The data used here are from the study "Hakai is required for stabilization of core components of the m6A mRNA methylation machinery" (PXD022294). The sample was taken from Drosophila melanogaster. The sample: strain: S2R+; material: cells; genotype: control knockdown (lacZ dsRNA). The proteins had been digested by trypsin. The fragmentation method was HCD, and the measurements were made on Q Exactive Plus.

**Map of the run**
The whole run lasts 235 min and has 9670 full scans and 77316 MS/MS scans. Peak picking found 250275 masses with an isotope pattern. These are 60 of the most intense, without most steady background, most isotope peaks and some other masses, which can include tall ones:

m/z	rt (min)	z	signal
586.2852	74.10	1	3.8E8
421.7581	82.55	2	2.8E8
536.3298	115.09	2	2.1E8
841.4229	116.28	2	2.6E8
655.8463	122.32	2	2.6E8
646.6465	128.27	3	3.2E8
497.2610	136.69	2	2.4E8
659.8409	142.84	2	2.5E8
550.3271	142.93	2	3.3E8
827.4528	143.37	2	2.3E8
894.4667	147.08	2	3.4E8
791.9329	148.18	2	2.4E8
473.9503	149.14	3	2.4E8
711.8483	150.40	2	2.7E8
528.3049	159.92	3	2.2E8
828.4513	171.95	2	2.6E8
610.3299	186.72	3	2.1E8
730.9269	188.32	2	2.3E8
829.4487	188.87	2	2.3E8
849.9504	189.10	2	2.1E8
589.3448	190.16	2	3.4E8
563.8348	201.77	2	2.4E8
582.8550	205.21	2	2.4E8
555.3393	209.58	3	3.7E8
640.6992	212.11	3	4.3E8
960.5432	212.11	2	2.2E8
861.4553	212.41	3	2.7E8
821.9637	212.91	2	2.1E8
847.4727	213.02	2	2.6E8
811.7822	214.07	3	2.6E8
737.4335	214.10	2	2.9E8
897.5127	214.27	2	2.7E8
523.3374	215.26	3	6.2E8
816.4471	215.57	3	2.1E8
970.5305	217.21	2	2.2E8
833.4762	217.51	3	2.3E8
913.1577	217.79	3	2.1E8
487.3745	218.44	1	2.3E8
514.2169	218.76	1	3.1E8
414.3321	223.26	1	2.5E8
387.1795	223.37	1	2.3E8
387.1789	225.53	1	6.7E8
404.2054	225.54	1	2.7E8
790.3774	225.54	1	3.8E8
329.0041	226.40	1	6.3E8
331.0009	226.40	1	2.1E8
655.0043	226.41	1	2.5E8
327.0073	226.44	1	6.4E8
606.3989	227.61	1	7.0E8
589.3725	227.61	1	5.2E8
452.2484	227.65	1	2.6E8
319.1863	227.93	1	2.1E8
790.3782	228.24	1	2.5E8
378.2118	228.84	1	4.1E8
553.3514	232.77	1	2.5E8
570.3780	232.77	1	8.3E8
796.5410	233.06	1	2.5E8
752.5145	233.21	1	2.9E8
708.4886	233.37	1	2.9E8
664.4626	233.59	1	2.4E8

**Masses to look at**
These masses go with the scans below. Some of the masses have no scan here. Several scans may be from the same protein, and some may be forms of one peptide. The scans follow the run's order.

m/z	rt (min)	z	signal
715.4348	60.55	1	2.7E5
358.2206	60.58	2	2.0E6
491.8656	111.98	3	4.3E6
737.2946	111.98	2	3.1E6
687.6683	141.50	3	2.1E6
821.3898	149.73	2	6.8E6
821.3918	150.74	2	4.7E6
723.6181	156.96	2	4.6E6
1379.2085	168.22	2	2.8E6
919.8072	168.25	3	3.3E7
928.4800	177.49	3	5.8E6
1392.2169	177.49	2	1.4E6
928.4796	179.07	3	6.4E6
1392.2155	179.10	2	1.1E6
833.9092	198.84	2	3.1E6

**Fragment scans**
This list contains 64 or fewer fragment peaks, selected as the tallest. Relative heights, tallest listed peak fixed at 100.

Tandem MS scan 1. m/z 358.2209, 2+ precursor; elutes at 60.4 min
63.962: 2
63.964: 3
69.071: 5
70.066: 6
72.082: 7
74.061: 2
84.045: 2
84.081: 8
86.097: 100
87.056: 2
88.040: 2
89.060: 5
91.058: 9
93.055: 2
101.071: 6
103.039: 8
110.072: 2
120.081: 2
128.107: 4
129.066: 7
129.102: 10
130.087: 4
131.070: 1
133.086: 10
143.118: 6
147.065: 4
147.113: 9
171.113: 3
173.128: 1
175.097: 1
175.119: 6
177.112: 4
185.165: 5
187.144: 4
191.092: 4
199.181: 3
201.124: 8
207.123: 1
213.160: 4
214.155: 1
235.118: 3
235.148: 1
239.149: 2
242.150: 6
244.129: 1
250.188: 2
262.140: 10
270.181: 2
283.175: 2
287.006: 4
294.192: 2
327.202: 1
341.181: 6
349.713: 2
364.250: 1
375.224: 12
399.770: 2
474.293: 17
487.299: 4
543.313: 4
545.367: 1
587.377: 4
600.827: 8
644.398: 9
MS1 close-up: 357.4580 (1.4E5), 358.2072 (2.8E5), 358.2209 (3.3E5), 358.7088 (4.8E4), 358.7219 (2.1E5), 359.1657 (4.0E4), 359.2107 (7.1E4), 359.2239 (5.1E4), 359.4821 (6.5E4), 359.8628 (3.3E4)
Matched peaks: 147.113 y1 +K, 262.140 y2 +D, 375.224 y3 +L, 474.293 y4 +V, 587.377 y5 +I, 294.192 y5^2, 644.398 y6 +G, 129.066 b2 +AG, 242.150 b3 +I, 129.102 y1-18, 130.087 y1-17, 244.129 y2-18, 101.071 a2, 214.155 a3, 143.118 internal GI-28, 171.113 internal GI, 185.165 internal IV-28, 213.160 internal IV, 270.181 internal GIV, 72.082 V immonium, 84.081 K-17 immonium, 86.097 L/I immonium, 88.040 D immonium
Putative IDs:
1. AGIVLDK [secure, 99%]
From: Alanine--tRNA ligase, cytoplasmic (AlaRS, Q9VLM8)

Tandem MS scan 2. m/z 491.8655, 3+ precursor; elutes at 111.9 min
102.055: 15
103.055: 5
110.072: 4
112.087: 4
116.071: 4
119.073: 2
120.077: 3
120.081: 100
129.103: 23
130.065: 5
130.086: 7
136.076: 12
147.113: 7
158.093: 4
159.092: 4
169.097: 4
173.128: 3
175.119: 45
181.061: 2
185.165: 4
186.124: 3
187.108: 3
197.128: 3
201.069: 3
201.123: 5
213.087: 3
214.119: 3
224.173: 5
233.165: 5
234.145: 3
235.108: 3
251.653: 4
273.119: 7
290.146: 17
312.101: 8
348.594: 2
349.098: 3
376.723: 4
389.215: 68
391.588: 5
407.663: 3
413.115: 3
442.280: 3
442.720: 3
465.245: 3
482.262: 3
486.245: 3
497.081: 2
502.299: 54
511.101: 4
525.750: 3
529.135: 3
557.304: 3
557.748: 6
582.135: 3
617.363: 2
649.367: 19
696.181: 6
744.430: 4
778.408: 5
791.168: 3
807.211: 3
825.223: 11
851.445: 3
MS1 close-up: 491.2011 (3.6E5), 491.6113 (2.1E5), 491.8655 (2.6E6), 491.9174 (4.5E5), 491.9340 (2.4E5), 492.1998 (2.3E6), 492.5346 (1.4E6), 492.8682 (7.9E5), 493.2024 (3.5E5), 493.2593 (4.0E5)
Matched peaks: 175.119 y1 +R, 290.146 y2 +D, 389.215 y3 +V, 502.299 y4 +L, 251.653 y4^2, 649.367 y5 +F, 778.408 y6 +E, 214.119 b2 +VN, 511.101 b4 +D[Cation:Fe]E, 582.135 b5 +A, 696.181 b6 +N, 825.223 b7 +E, 158.093 y1-17, 273.119 y2-17, 807.211 b7-18, 186.124 a2, 102.055 E immonium, 112.087 R-17 immonium, 120.081 F immonium
Putative IDs:
1. VNDEANEFLVDR plus an iron(III) ion in place of three protons (+52.911 Da), site not determined [probable, 90%]
From: Alanine--tRNA ligase, cytoplasmic (AlaRS, Q9VLM8)

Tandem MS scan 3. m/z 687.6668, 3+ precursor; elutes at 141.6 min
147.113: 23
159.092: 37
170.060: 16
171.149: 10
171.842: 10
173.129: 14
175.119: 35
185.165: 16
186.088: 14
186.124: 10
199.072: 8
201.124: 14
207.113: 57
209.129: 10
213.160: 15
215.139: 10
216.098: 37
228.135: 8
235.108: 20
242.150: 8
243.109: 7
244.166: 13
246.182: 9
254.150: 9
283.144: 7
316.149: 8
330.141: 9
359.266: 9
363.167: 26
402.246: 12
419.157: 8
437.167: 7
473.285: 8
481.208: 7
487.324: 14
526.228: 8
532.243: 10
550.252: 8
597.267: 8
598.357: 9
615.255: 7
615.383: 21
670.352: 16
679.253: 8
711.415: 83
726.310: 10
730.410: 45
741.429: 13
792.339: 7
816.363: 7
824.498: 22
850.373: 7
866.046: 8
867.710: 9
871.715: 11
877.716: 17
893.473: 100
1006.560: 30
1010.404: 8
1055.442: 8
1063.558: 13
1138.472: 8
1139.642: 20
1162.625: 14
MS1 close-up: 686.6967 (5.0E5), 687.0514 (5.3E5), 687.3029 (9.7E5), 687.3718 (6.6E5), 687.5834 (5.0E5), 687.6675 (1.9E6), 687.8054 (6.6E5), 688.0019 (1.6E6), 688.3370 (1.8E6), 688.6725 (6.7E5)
Matched peaks: 147.113 y1 +K, 246.182 y2 +V, 359.266 y3 +L, 487.324 y5 +GA, 244.166 y5^2, 615.383 y6 +Q, 730.410 y7 +D, 893.473 y8 +Y, 1006.560 y9 +I, 216.098 b2 +TN, 363.167 b3 +F, 526.228 b4 +Y, 597.267 b5 +A, 726.310 b6 +E, 1055.442 b10, 598.357 y6-17, 199.072 b2-17, 242.150 internal GAL, 243.109 internal GGQ, 330.141 internal SGGQ
Putative IDs:
1. TNFYAESGGQIYDQGALVK [secure, 99%]
From: Alanine--tRNA ligase, cytoplasmic (AlaRS, Q9VLM8)

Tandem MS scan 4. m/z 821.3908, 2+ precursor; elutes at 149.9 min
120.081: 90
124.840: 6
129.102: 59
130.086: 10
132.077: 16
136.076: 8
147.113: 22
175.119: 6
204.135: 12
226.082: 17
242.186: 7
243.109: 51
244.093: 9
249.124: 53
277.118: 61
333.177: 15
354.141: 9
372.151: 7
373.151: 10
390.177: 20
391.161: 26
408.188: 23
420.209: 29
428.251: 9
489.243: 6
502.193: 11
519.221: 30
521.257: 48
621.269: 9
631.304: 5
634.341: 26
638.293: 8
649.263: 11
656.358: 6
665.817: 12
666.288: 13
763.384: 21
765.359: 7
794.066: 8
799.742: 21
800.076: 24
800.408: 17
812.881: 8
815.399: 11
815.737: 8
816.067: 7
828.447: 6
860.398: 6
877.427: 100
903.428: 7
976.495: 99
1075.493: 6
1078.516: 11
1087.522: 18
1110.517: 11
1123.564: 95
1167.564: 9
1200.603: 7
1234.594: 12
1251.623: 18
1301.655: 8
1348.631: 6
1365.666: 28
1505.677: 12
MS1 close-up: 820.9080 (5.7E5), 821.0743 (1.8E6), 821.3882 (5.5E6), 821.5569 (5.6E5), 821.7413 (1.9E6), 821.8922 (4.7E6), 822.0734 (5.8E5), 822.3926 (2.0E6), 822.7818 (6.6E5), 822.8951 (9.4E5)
Matched peaks: 147.113 y1 +K, 333.177 y3 +GQ[Deamidated], 420.209 y4 +S, 521.257 y5 +T, 634.341 y6 +I, 763.384 y7 +E, 877.427 y8 +N, 976.495 y9 +V, 1123.564 y10 +F, 1251.623 y11 +Q, 1365.666 y12 +N, 277.118 b2 +FE, 391.161 b3 +N, 519.221 b4 +Q, 666.288 b5 +F, 765.359 b6 +V, 129.102 y1-18, 130.086 y1-17, 860.398 y8-17, 1234.594 y11-17, 373.151 b3-18, 502.193 b4-17, 649.263 b5-17, 249.124 a2, 638.293 a5, 812.881 p-17^2, 226.082 internal EN-18, 243.109 internal NQ, 244.093 internal EN, 354.141 internal ENQ-18, 372.151 internal ENQ, 390.177 internal NQF, 489.243 internal NQFV, 120.081 F immonium
Putative IDs:
1. FENQFVNEITSGQ[Deamidated]K [probable, 90%]
From: Alanine--tRNA ligase, cytoplasmic (AlaRS, Q9VLM8)

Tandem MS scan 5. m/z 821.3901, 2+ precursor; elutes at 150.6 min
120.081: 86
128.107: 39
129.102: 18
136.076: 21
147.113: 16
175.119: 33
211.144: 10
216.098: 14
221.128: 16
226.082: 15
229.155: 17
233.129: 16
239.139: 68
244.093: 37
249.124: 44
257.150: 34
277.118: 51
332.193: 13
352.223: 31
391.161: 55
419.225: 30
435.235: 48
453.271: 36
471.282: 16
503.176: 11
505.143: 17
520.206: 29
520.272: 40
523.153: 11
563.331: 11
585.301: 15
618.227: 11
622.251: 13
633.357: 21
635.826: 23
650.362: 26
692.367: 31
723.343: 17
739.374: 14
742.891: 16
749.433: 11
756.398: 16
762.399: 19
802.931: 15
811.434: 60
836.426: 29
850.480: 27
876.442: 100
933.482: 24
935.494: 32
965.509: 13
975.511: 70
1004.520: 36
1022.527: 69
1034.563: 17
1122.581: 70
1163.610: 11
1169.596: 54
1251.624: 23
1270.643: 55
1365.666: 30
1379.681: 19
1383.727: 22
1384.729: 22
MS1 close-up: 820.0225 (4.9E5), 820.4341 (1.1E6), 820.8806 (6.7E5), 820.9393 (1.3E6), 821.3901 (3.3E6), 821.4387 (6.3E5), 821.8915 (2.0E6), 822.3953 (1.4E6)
Same precursor as scan 4. A modification may sit on another residue here, which would move the fragments between the two sites. Recurring here: that scan's b2, b3, y1, y11 and y12.
Matched peaks: 147.113 y1 +K, 332.193 y3 +GQ, 419.225 y4 +S, 520.272 y5 +T, 633.357 y6 +I, 762.399 y7 +E, 876.442 y8 +N, 975.511 y9 +V, 1122.581 y10 +F, 1251.624 y11 +Q[Deamidated], 1365.666 y12 +N, 277.118 b2 +FE, 391.161 b3 +N, 520.206 b4 +Q[Deamidated], 129.102 y1-18, 503.176 b4-17, 249.124 a2, 120.081 F immonium
Putative IDs:
1. FENQ[Deamidated]FVNEITSGQK [secure, 99%]
From: Alanine--tRNA ligase, cytoplasmic (AlaRS, Q9VLM8)

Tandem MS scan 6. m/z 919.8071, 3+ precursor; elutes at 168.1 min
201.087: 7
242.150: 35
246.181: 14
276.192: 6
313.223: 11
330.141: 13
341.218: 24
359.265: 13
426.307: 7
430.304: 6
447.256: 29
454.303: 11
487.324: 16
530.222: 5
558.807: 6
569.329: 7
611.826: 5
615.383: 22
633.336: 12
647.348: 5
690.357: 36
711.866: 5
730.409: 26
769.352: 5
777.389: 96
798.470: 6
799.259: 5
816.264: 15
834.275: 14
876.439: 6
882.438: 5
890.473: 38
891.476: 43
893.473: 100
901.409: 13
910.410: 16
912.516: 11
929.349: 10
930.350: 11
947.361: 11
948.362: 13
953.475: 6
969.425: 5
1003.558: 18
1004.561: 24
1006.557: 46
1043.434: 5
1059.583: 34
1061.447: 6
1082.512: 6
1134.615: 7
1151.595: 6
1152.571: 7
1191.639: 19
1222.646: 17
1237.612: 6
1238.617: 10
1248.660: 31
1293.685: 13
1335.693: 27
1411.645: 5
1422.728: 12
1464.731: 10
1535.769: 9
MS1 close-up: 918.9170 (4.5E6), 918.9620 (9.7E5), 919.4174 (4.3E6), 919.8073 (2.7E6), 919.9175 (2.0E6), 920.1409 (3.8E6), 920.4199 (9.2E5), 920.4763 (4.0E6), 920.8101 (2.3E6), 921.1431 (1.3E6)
Compared with scan 3, this peptide measures about 696.42 Da heavier. Recurring here: scan 3's y2, y3, y5, y6, y7, y8 and y9. Shifted by that mass: that scan's b2 to 912.516 (b9 here), b3 to 1059.583 (b10 here), b4 to 1222.646 (b11 here), b5 to 1293.685 (b12 here), b6 to 1422.728 (b13 here).
Matched peaks: 246.181 y2 +VK, 359.265 y3 +L, 430.304 y4 +A, 487.324 y5 +G, 615.383 y6 +Q, 730.409 y7 +D, 893.473 y8 +Y, 1006.557 y9 +I, 1134.615 y10 +Q, 1191.639 y11 +G, 1248.660 y12 +G, 1335.693 y13 +S, 1464.731 y14 +E, 1535.769 y15 +A, 1152.571 y21^2, 242.150 b3 +AGI, 341.218 b4 +V, 454.303 b5 +L, 569.329 b6 +D, 798.470 b8 +KT, 912.516 b9 +N, 1059.583 b10 +F, 1222.646 b11 +Y, 611.826 b11^2, 1293.685 b12 +A, 647.348 b12^2, 1422.728 b13 +E, 711.866 b13^2, 876.439 b17^2, 558.807 y10-18^2, 313.223 a4, 426.307 a5, 201.087 internal AE, 330.141 internal SGGQ
Putative IDs:
1. AGIVLDKTNFYAESGGQIYDQGALVK [secure, 99%]
From: Alanine--tRNA ligase, cytoplasmic (AlaRS, Q9VLM8)

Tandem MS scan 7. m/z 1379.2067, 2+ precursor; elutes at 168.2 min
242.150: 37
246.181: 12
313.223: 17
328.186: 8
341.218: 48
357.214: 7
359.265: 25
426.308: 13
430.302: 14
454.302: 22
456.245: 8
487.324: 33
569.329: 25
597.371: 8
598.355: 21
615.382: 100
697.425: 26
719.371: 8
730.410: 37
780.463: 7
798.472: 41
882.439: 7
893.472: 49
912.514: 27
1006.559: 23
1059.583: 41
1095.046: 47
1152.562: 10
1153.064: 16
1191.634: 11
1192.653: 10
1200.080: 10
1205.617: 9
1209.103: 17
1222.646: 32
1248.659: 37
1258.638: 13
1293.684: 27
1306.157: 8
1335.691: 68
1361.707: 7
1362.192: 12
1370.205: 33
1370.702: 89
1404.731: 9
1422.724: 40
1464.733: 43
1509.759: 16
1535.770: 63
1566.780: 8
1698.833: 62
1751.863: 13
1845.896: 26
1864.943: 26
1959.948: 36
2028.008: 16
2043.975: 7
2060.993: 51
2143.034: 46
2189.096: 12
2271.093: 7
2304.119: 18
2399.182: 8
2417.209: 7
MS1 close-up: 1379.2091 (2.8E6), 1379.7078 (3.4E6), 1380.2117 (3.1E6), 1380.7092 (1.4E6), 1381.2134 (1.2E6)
Same neutral mass as scan 6, in a different charge state and at about the same time. Shared peaks include that scan's y8, y9, y11, y12, y13, y14, y15 and y21^2.
Matched peaks: 246.181 y2 +VK, 359.265 y3 +L, 430.302 y4 +A, 487.324 y5 +G, 615.382 y6 +Q, 730.410 y7 +D, 893.472 y8 +Y, 1006.559 y9 +I, 1191.634 y11 +GQ, 1248.659 y12 +G, 1335.691 y13 +S, 1464.733 y14 +E, 1535.770 y15 +A, 1698.833 y16 +Y, 1845.896 y17 +F, 1959.948 y18 +N, 2060.993 y19 +T, 2189.096 y20 +K, 1095.046 y20^2, 2304.119 y21 +D, 1152.562 y21^2, 2417.209 y22 +L, 1209.103 y22^2, 1258.638 y23^2 +V, 242.150 b3 +AGI, 341.218 b4 +V, 454.302 b5 +L, 569.329 b6 +D, 697.425 b7 +K, 798.472 b8 +T, 912.514 b9 +N, 1059.583 b10 +F, 1222.646 b11 +Y, 1293.684 b12 +A, 1422.724 b13 +E, 1509.759 b14 +S, 1566.780 b15 +G, 1751.863 b17 +GQ, 1864.943 b18 +I, 2028.008 b19 +Y, 2143.034 b20 +D, 2271.093 b21 +Q, 1200.080 b23^2 +GA, 1306.157 b25^2 +LV, 598.355 y6-17, 2043.975 y19-17, 780.463 b8-18, 1205.617 b11-17, 313.223 a4, 426.308 a5, 1370.205 p-18^2, 1370.702 p-17^2, 328.186 internal VLD, 357.214 internal LDK, 1153.064 y21^2+i
Putative IDs:
1. AGIVLDKTNFYAESGGQIYDQGALVK [secure, 99%]
From: Alanine--tRNA ligase, cytoplasmic (AlaRS, Q9VLM8)

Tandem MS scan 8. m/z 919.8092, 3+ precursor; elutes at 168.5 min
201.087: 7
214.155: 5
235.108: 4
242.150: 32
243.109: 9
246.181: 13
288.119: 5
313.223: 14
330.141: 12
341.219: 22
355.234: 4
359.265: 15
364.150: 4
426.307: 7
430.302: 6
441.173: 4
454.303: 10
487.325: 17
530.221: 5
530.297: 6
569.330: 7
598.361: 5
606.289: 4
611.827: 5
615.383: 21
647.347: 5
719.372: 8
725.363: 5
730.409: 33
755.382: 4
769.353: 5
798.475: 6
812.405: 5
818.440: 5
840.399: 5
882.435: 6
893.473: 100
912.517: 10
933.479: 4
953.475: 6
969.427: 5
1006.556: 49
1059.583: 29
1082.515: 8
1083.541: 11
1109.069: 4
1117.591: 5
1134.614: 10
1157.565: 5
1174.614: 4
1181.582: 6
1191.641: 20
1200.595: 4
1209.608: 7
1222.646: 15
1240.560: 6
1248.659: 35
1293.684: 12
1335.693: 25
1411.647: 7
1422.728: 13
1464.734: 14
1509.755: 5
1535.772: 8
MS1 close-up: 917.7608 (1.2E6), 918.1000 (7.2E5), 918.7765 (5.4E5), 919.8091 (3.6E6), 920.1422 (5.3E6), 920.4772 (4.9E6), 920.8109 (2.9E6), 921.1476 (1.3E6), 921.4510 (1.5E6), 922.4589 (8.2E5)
The same precursor as scan 6 and at about the same time. Shared peaks include scan 6's y8, y9, y10, y11, y12, y13, y14 and y15.
Matched peaks: 246.181 y2 +VK, 359.265 y3 +L, 430.302 y4 +A, 487.325 y5 +G, 615.383 y6 +Q, 730.409 y7 +D, 893.473 y8 +Y, 1006.556 y9 +I, 1134.614 y10 +Q, 1191.641 y11 +G, 1248.659 y12 +G, 1335.693 y13 +S, 1464.734 y14 +E, 1535.772 y15 +A, 242.150 b3 +AGI, 341.219 b4 +V, 454.303 b5 +L, 569.330 b6 +D, 798.475 b8 +KT, 912.517 b9 +N, 1059.583 b10 +F, 530.297 b10^2, 1222.646 b11 +Y, 611.827 b11^2, 1293.684 b12 +A, 647.347 b12^2, 1422.728 b13 +E, 1509.755 b14 +S, 755.382 b14^2, 812.405 b16^2 +GG, 598.361 y6-17, 1117.591 y10-17, 1174.614 y11-17, 1200.595 y22-17^2, 214.155 a3, 313.223 a4, 426.307 a5, 201.087 internal AE, 235.108 internal YA, 243.109 internal GGQ, 288.119 internal AES, 330.141 internal SGGQ, 364.150 internal YAE
Putative IDs:
1. AGIVLDKTNFYAESGGQIYDQGALVK [secure, 99%]
From: Alanine--tRNA ligase, cytoplasmic (AlaRS, Q9VLM8)

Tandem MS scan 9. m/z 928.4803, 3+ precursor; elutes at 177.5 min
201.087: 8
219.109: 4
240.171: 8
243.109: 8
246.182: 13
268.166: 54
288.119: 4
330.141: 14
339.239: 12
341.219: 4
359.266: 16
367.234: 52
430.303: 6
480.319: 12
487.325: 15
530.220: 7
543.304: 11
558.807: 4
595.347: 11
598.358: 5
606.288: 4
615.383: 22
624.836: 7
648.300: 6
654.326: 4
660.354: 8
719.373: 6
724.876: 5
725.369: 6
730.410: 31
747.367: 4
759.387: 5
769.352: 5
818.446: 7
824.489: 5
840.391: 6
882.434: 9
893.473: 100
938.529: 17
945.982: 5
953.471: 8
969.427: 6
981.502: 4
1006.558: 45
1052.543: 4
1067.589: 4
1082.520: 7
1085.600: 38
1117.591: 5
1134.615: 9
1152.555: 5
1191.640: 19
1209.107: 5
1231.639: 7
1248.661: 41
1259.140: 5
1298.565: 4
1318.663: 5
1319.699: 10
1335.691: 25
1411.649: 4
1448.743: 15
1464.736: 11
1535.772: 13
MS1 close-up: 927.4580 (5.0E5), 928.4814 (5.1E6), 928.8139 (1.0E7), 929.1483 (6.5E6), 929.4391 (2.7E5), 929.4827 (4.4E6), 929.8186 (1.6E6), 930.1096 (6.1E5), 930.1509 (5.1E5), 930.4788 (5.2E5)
Relative to scan 8, this peptide measures about 26.01 Da heavier. Shared peaks include scan 8's y6, y7, y8, y9, y10, y11, y13 and y14. Moved by the same mass: that scan's b3 to 268.166, b4 to 367.234, b5 to 480.319, b6 to 595.347, b8 to 824.489.
Matched peaks: 246.182 y2 +VK, 359.266 y3 +L, 430.303 y4 +A, 487.325 y5 +G, 615.383 y6 +Q, 730.410 y7 +D, 893.473 y8 +Y, 1006.558 y9 +I, 1134.615 y10 +Q, 1191.640 y11 +G, 1335.691 y13 +SG, 1464.736 y14 +E, 1152.555 y21^2, 1209.107 y22^2 +L, 268.166 b3 +[Delta:H(2)C(2)]-AGI, 367.234 b4 +V, 480.319 b5 +L, 595.347 b6 +D, 824.489 b8 +KT, 938.529 b9 +N, 1085.600 b10 +F, 543.304 b10^2, 1248.661 b11 +Y, 624.836 b11^2, 1319.699 b12 +A, 660.354 b12^2, 1448.743 b13 +E, 724.876 b13^2, 1535.772 b14 +S, 945.982 b18^2, 598.358 y6-17, 1117.591 y10-17, 558.807 y10-18^2, 1318.663 y13-17, 1067.589 b10-18, 1231.639 b11-17, 759.387 b14-18^2, 240.171 a3, 339.239 a4, 201.087 internal AE, 243.109 internal GGQ, 288.119 internal AES, 330.141 internal SGGQ, 341.219 internal GALV
Putative IDs:
1. [Delta:H(2)C(2)]-AGIVLDKTNFYAESGGQIYDQGALVK [probable, 90%]
From: Alanine--tRNA ligase, cytoplasmic (AlaRS, Q9VLM8)

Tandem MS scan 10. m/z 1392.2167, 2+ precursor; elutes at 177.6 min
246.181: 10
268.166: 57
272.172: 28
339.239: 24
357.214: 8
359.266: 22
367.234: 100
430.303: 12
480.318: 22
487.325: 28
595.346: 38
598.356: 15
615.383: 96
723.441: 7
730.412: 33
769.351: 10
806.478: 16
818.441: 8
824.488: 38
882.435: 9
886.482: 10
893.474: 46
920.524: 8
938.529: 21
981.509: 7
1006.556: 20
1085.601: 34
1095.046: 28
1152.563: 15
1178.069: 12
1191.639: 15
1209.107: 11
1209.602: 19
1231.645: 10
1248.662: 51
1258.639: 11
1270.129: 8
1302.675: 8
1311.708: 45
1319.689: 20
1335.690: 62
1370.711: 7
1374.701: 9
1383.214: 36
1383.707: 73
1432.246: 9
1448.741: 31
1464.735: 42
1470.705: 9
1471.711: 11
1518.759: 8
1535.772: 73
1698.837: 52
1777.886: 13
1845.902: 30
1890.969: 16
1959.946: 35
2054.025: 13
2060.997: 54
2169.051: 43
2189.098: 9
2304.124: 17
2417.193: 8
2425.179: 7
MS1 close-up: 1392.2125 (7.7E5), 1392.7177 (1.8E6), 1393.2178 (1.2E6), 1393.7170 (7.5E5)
The same neutral mass as scan 9, in a different charge state and at about the same time. Recurring here: that scan's y7, y8, y9, y11, y13, y14, y21^2 and y22^2.
Matched peaks: 246.181 y2 +VK, 359.266 y3 +L, 430.303 y4 +A, 487.325 y5 +G, 615.383 y6 +Q, 730.412 y7 +D, 893.474 y8 +Y, 1006.556 y9 +I, 1191.639 y11 +GQ, 1335.690 y13 +SG, 1464.735 y14 +E, 1698.837 y16 +YA, 1845.902 y17 +F, 1959.946 y18 +N, 2060.997 y19 +T, 2189.098 y20 +K, 1095.046 y20^2, 2304.124 y21 +D, 1152.563 y21^2, 2417.193 y22 +L, 1209.107 y22^2, 1258.639 y23^2 +V, 268.166 b3 +[Delta:H(2)C(2)]-AGI, 367.234 b4 +V, 480.318 b5 +L, 595.346 b6 +D, 723.441 b7 +K, 824.488 b8 +T, 938.529 b9 +N, 1085.601 b10 +F, 1248.662 b11 +Y, 1319.689 b12 +A, 1448.741 b13 +E, 1535.772 b14 +S, 1777.886 b17 +GGQ, 1890.969 b18 +I, 2054.025 b19 +Y, 2169.051 b20 +D, 2425.179 b23 +QGA, 598.356 y6-17, 806.478 b8-18, 920.524 b9-18, 1231.645 b11-17, 1302.675 b12-17, 1518.759 b14-17, 339.239 a4, 1383.214 p-18^2, 1383.707 p-17^2, 357.214 internal LDK, 1209.602 y22^2+i
Putative IDs:
1. [Delta:H(2)C(2)]-AGIVLDKTNFYAESGGQIYDQGALVK [probable, 90%]
From: Alanine--tRNA ligase, cytoplasmic (AlaRS, Q9VLM8)

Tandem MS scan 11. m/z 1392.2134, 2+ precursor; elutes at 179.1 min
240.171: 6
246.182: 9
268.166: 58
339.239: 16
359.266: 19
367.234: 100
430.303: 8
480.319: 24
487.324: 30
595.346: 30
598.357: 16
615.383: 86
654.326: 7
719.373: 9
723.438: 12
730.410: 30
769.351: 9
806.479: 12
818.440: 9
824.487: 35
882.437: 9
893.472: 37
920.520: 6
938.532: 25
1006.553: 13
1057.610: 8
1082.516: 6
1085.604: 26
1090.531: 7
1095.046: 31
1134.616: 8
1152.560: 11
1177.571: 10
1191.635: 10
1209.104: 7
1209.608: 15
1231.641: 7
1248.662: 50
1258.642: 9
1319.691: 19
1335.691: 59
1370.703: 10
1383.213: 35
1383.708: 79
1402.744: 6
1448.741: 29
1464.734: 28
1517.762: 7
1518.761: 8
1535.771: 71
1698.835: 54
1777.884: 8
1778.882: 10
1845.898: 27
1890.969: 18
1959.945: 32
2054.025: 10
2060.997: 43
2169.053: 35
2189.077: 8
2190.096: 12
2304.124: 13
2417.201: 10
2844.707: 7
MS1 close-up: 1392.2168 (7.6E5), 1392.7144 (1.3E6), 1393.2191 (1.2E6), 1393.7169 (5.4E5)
The same precursor as scan 10. Recurring here: that scan's y19, y20, y20^2, y21, y21^2, y22, y22^2 and y23^2.
Matched peaks: 246.182 y2 +VK, 359.266 y3 +L, 430.303 y4 +A, 487.324 y5 +G, 615.383 y6 +Q, 730.410 y7 +D, 893.472 y8 +Y, 1006.553 y9 +I, 1134.616 y10 +Q, 1191.635 y11 +G, 1335.691 y13 +SG, 1464.734 y14 +E, 1698.835 y16 +YA, 1845.898 y17 +F, 1959.945 y18 +N, 2060.997 y19 +T, 2189.077 y20 +K, 1095.046 y20^2, 2304.124 y21 +D, 1152.560 y21^2, 2417.201 y22 +L, 1209.104 y22^2, 1258.642 y23^2 +V, 268.166 b3 +[Delta:H(2)C(2)]-AGI, 367.234 b4 +V, 480.319 b5 +L, 595.346 b6 +D, 723.438 b7 +K, 824.487 b8 +T, 938.532 b9 +N, 1085.604 b10 +F, 1248.662 b11 +Y, 1319.691 b12 +A, 1448.741 b13 +E, 1535.771 b14 +S, 1777.884 b17 +GGQ, 1890.969 b18 +I, 2054.025 b19 +Y, 2169.053 b20 +D, 1177.571 b22^2 +QG, 598.357 y6-17, 806.479 b8-18, 920.520 b9-18, 1231.641 b11-17, 1517.762 b14-18, 1518.761 b14-17, 240.171 a3, 339.239 a4, 1057.610 a10, 1383.213 p-18^2, 1383.708 p-17^2, 1209.608 y22^2+i, 1778.882 b17+i, 2190.096 y20+i
Putative IDs:
1. [Delta:H(2)C(2)]-AGIVLDKTNFYAESGGQIYDQGALVK [probable, 90%]
From: Alanine--tRNA ligase, cytoplasmic (AlaRS, Q9VLM8)

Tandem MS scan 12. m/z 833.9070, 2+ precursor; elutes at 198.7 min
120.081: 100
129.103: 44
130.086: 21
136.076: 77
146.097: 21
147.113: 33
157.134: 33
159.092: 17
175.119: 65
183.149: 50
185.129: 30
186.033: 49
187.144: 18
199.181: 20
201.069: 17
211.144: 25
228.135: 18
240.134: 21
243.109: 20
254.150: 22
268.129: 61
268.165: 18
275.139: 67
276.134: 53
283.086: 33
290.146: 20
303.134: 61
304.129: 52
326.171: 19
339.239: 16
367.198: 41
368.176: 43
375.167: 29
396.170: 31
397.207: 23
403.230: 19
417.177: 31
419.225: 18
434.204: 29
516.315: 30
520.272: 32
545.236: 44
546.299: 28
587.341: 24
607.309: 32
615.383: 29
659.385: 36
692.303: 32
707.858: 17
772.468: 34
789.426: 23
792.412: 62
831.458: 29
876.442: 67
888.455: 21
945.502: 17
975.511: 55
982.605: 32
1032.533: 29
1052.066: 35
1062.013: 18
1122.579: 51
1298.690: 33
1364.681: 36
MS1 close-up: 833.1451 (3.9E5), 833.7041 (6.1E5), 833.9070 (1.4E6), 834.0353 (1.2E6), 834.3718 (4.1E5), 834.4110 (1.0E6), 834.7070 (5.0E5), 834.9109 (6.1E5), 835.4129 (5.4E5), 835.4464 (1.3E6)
Compared with scan 5, the neutral mass is about 25.03 Da heavier. Recurring here: scan 5's y1, y4, y5, y8, y9 and y10. Shifted by that mass: scan 5's b4 to 545.236.
Matched peaks: 147.113 y1 +K, 419.225 y4 +SGQ, 520.272 y5 +T, 876.442 y8 +NEI, 975.511 y9 +V, 1122.579 y10 +F, 1364.681 y12 +NQ, 303.134 b2 +[Delta:H(2)C(2)]-FE, 417.177 b3 +N, 545.236 b4 +Q, 692.303 b5 +F, 129.103 y1-18, 130.086 y1-17, 146.097 a1, 275.139 a2, 120.081 F immonium
Putative IDs:
1. [Delta:H(2)C(2)]-FENQFVNEITSGQK [probable, 85%]
From: Alanine--tRNA ligase, cytoplasmic (AlaRS, Q9VLM8)

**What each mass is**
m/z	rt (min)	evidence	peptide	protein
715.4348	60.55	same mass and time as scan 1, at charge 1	AGIVLDK	AlaRS
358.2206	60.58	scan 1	AGIVLDK	AlaRS
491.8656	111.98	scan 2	VNDEANEFLVDR with an iron(III) ion in place of three protons (+52.911 Da) (unlocalised)	AlaRS
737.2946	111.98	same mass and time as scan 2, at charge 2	VNDEANEFLVDR and an iron(III) ion in place of three protons (+52.911 Da), position not fixed by the fragments	AlaRS
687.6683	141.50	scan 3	TNFYAESGGQIYDQGALVK	AlaRS
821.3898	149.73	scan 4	FENQFVNEITSGQ[Deamidated]K	AlaRS
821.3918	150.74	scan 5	FENQ[Deamidated]FVNEITSGQK	AlaRS
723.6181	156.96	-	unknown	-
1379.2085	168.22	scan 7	AGIVLDKTNFYAESGGQIYDQGALVK	AlaRS
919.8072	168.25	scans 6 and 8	AGIVLDKTNFYAESGGQIYDQGALVK	AlaRS
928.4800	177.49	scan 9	[Delta:H(2)C(2)]-AGIVLDKTNFYAESGGQIYDQGALVK	AlaRS
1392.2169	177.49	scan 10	[Delta:H(2)C(2)]-AGIVLDKTNFYAESGGQIYDQGALVK	AlaRS
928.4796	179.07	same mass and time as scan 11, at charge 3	[Delta:H(2)C(2)]-AGIVLDKTNFYAESGGQIYDQGALVK	AlaRS
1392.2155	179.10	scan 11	[Delta:H(2)C(2)]-AGIVLDKTNFYAESGGQIYDQGALVK	AlaRS
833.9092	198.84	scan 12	[Delta:H(2)C(2)]-FENQFVNEITSGQK	AlaRS

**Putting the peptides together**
- Scans 1, 2, 3, 4, 5, 6, 7, 8, 9, 10, 11 and 12: 5 peptides of Alanine--tRNA ligase, cytoplasmic (AlaRS, Q9VLM8). These scans cover residues 513-564 of its 966 residues.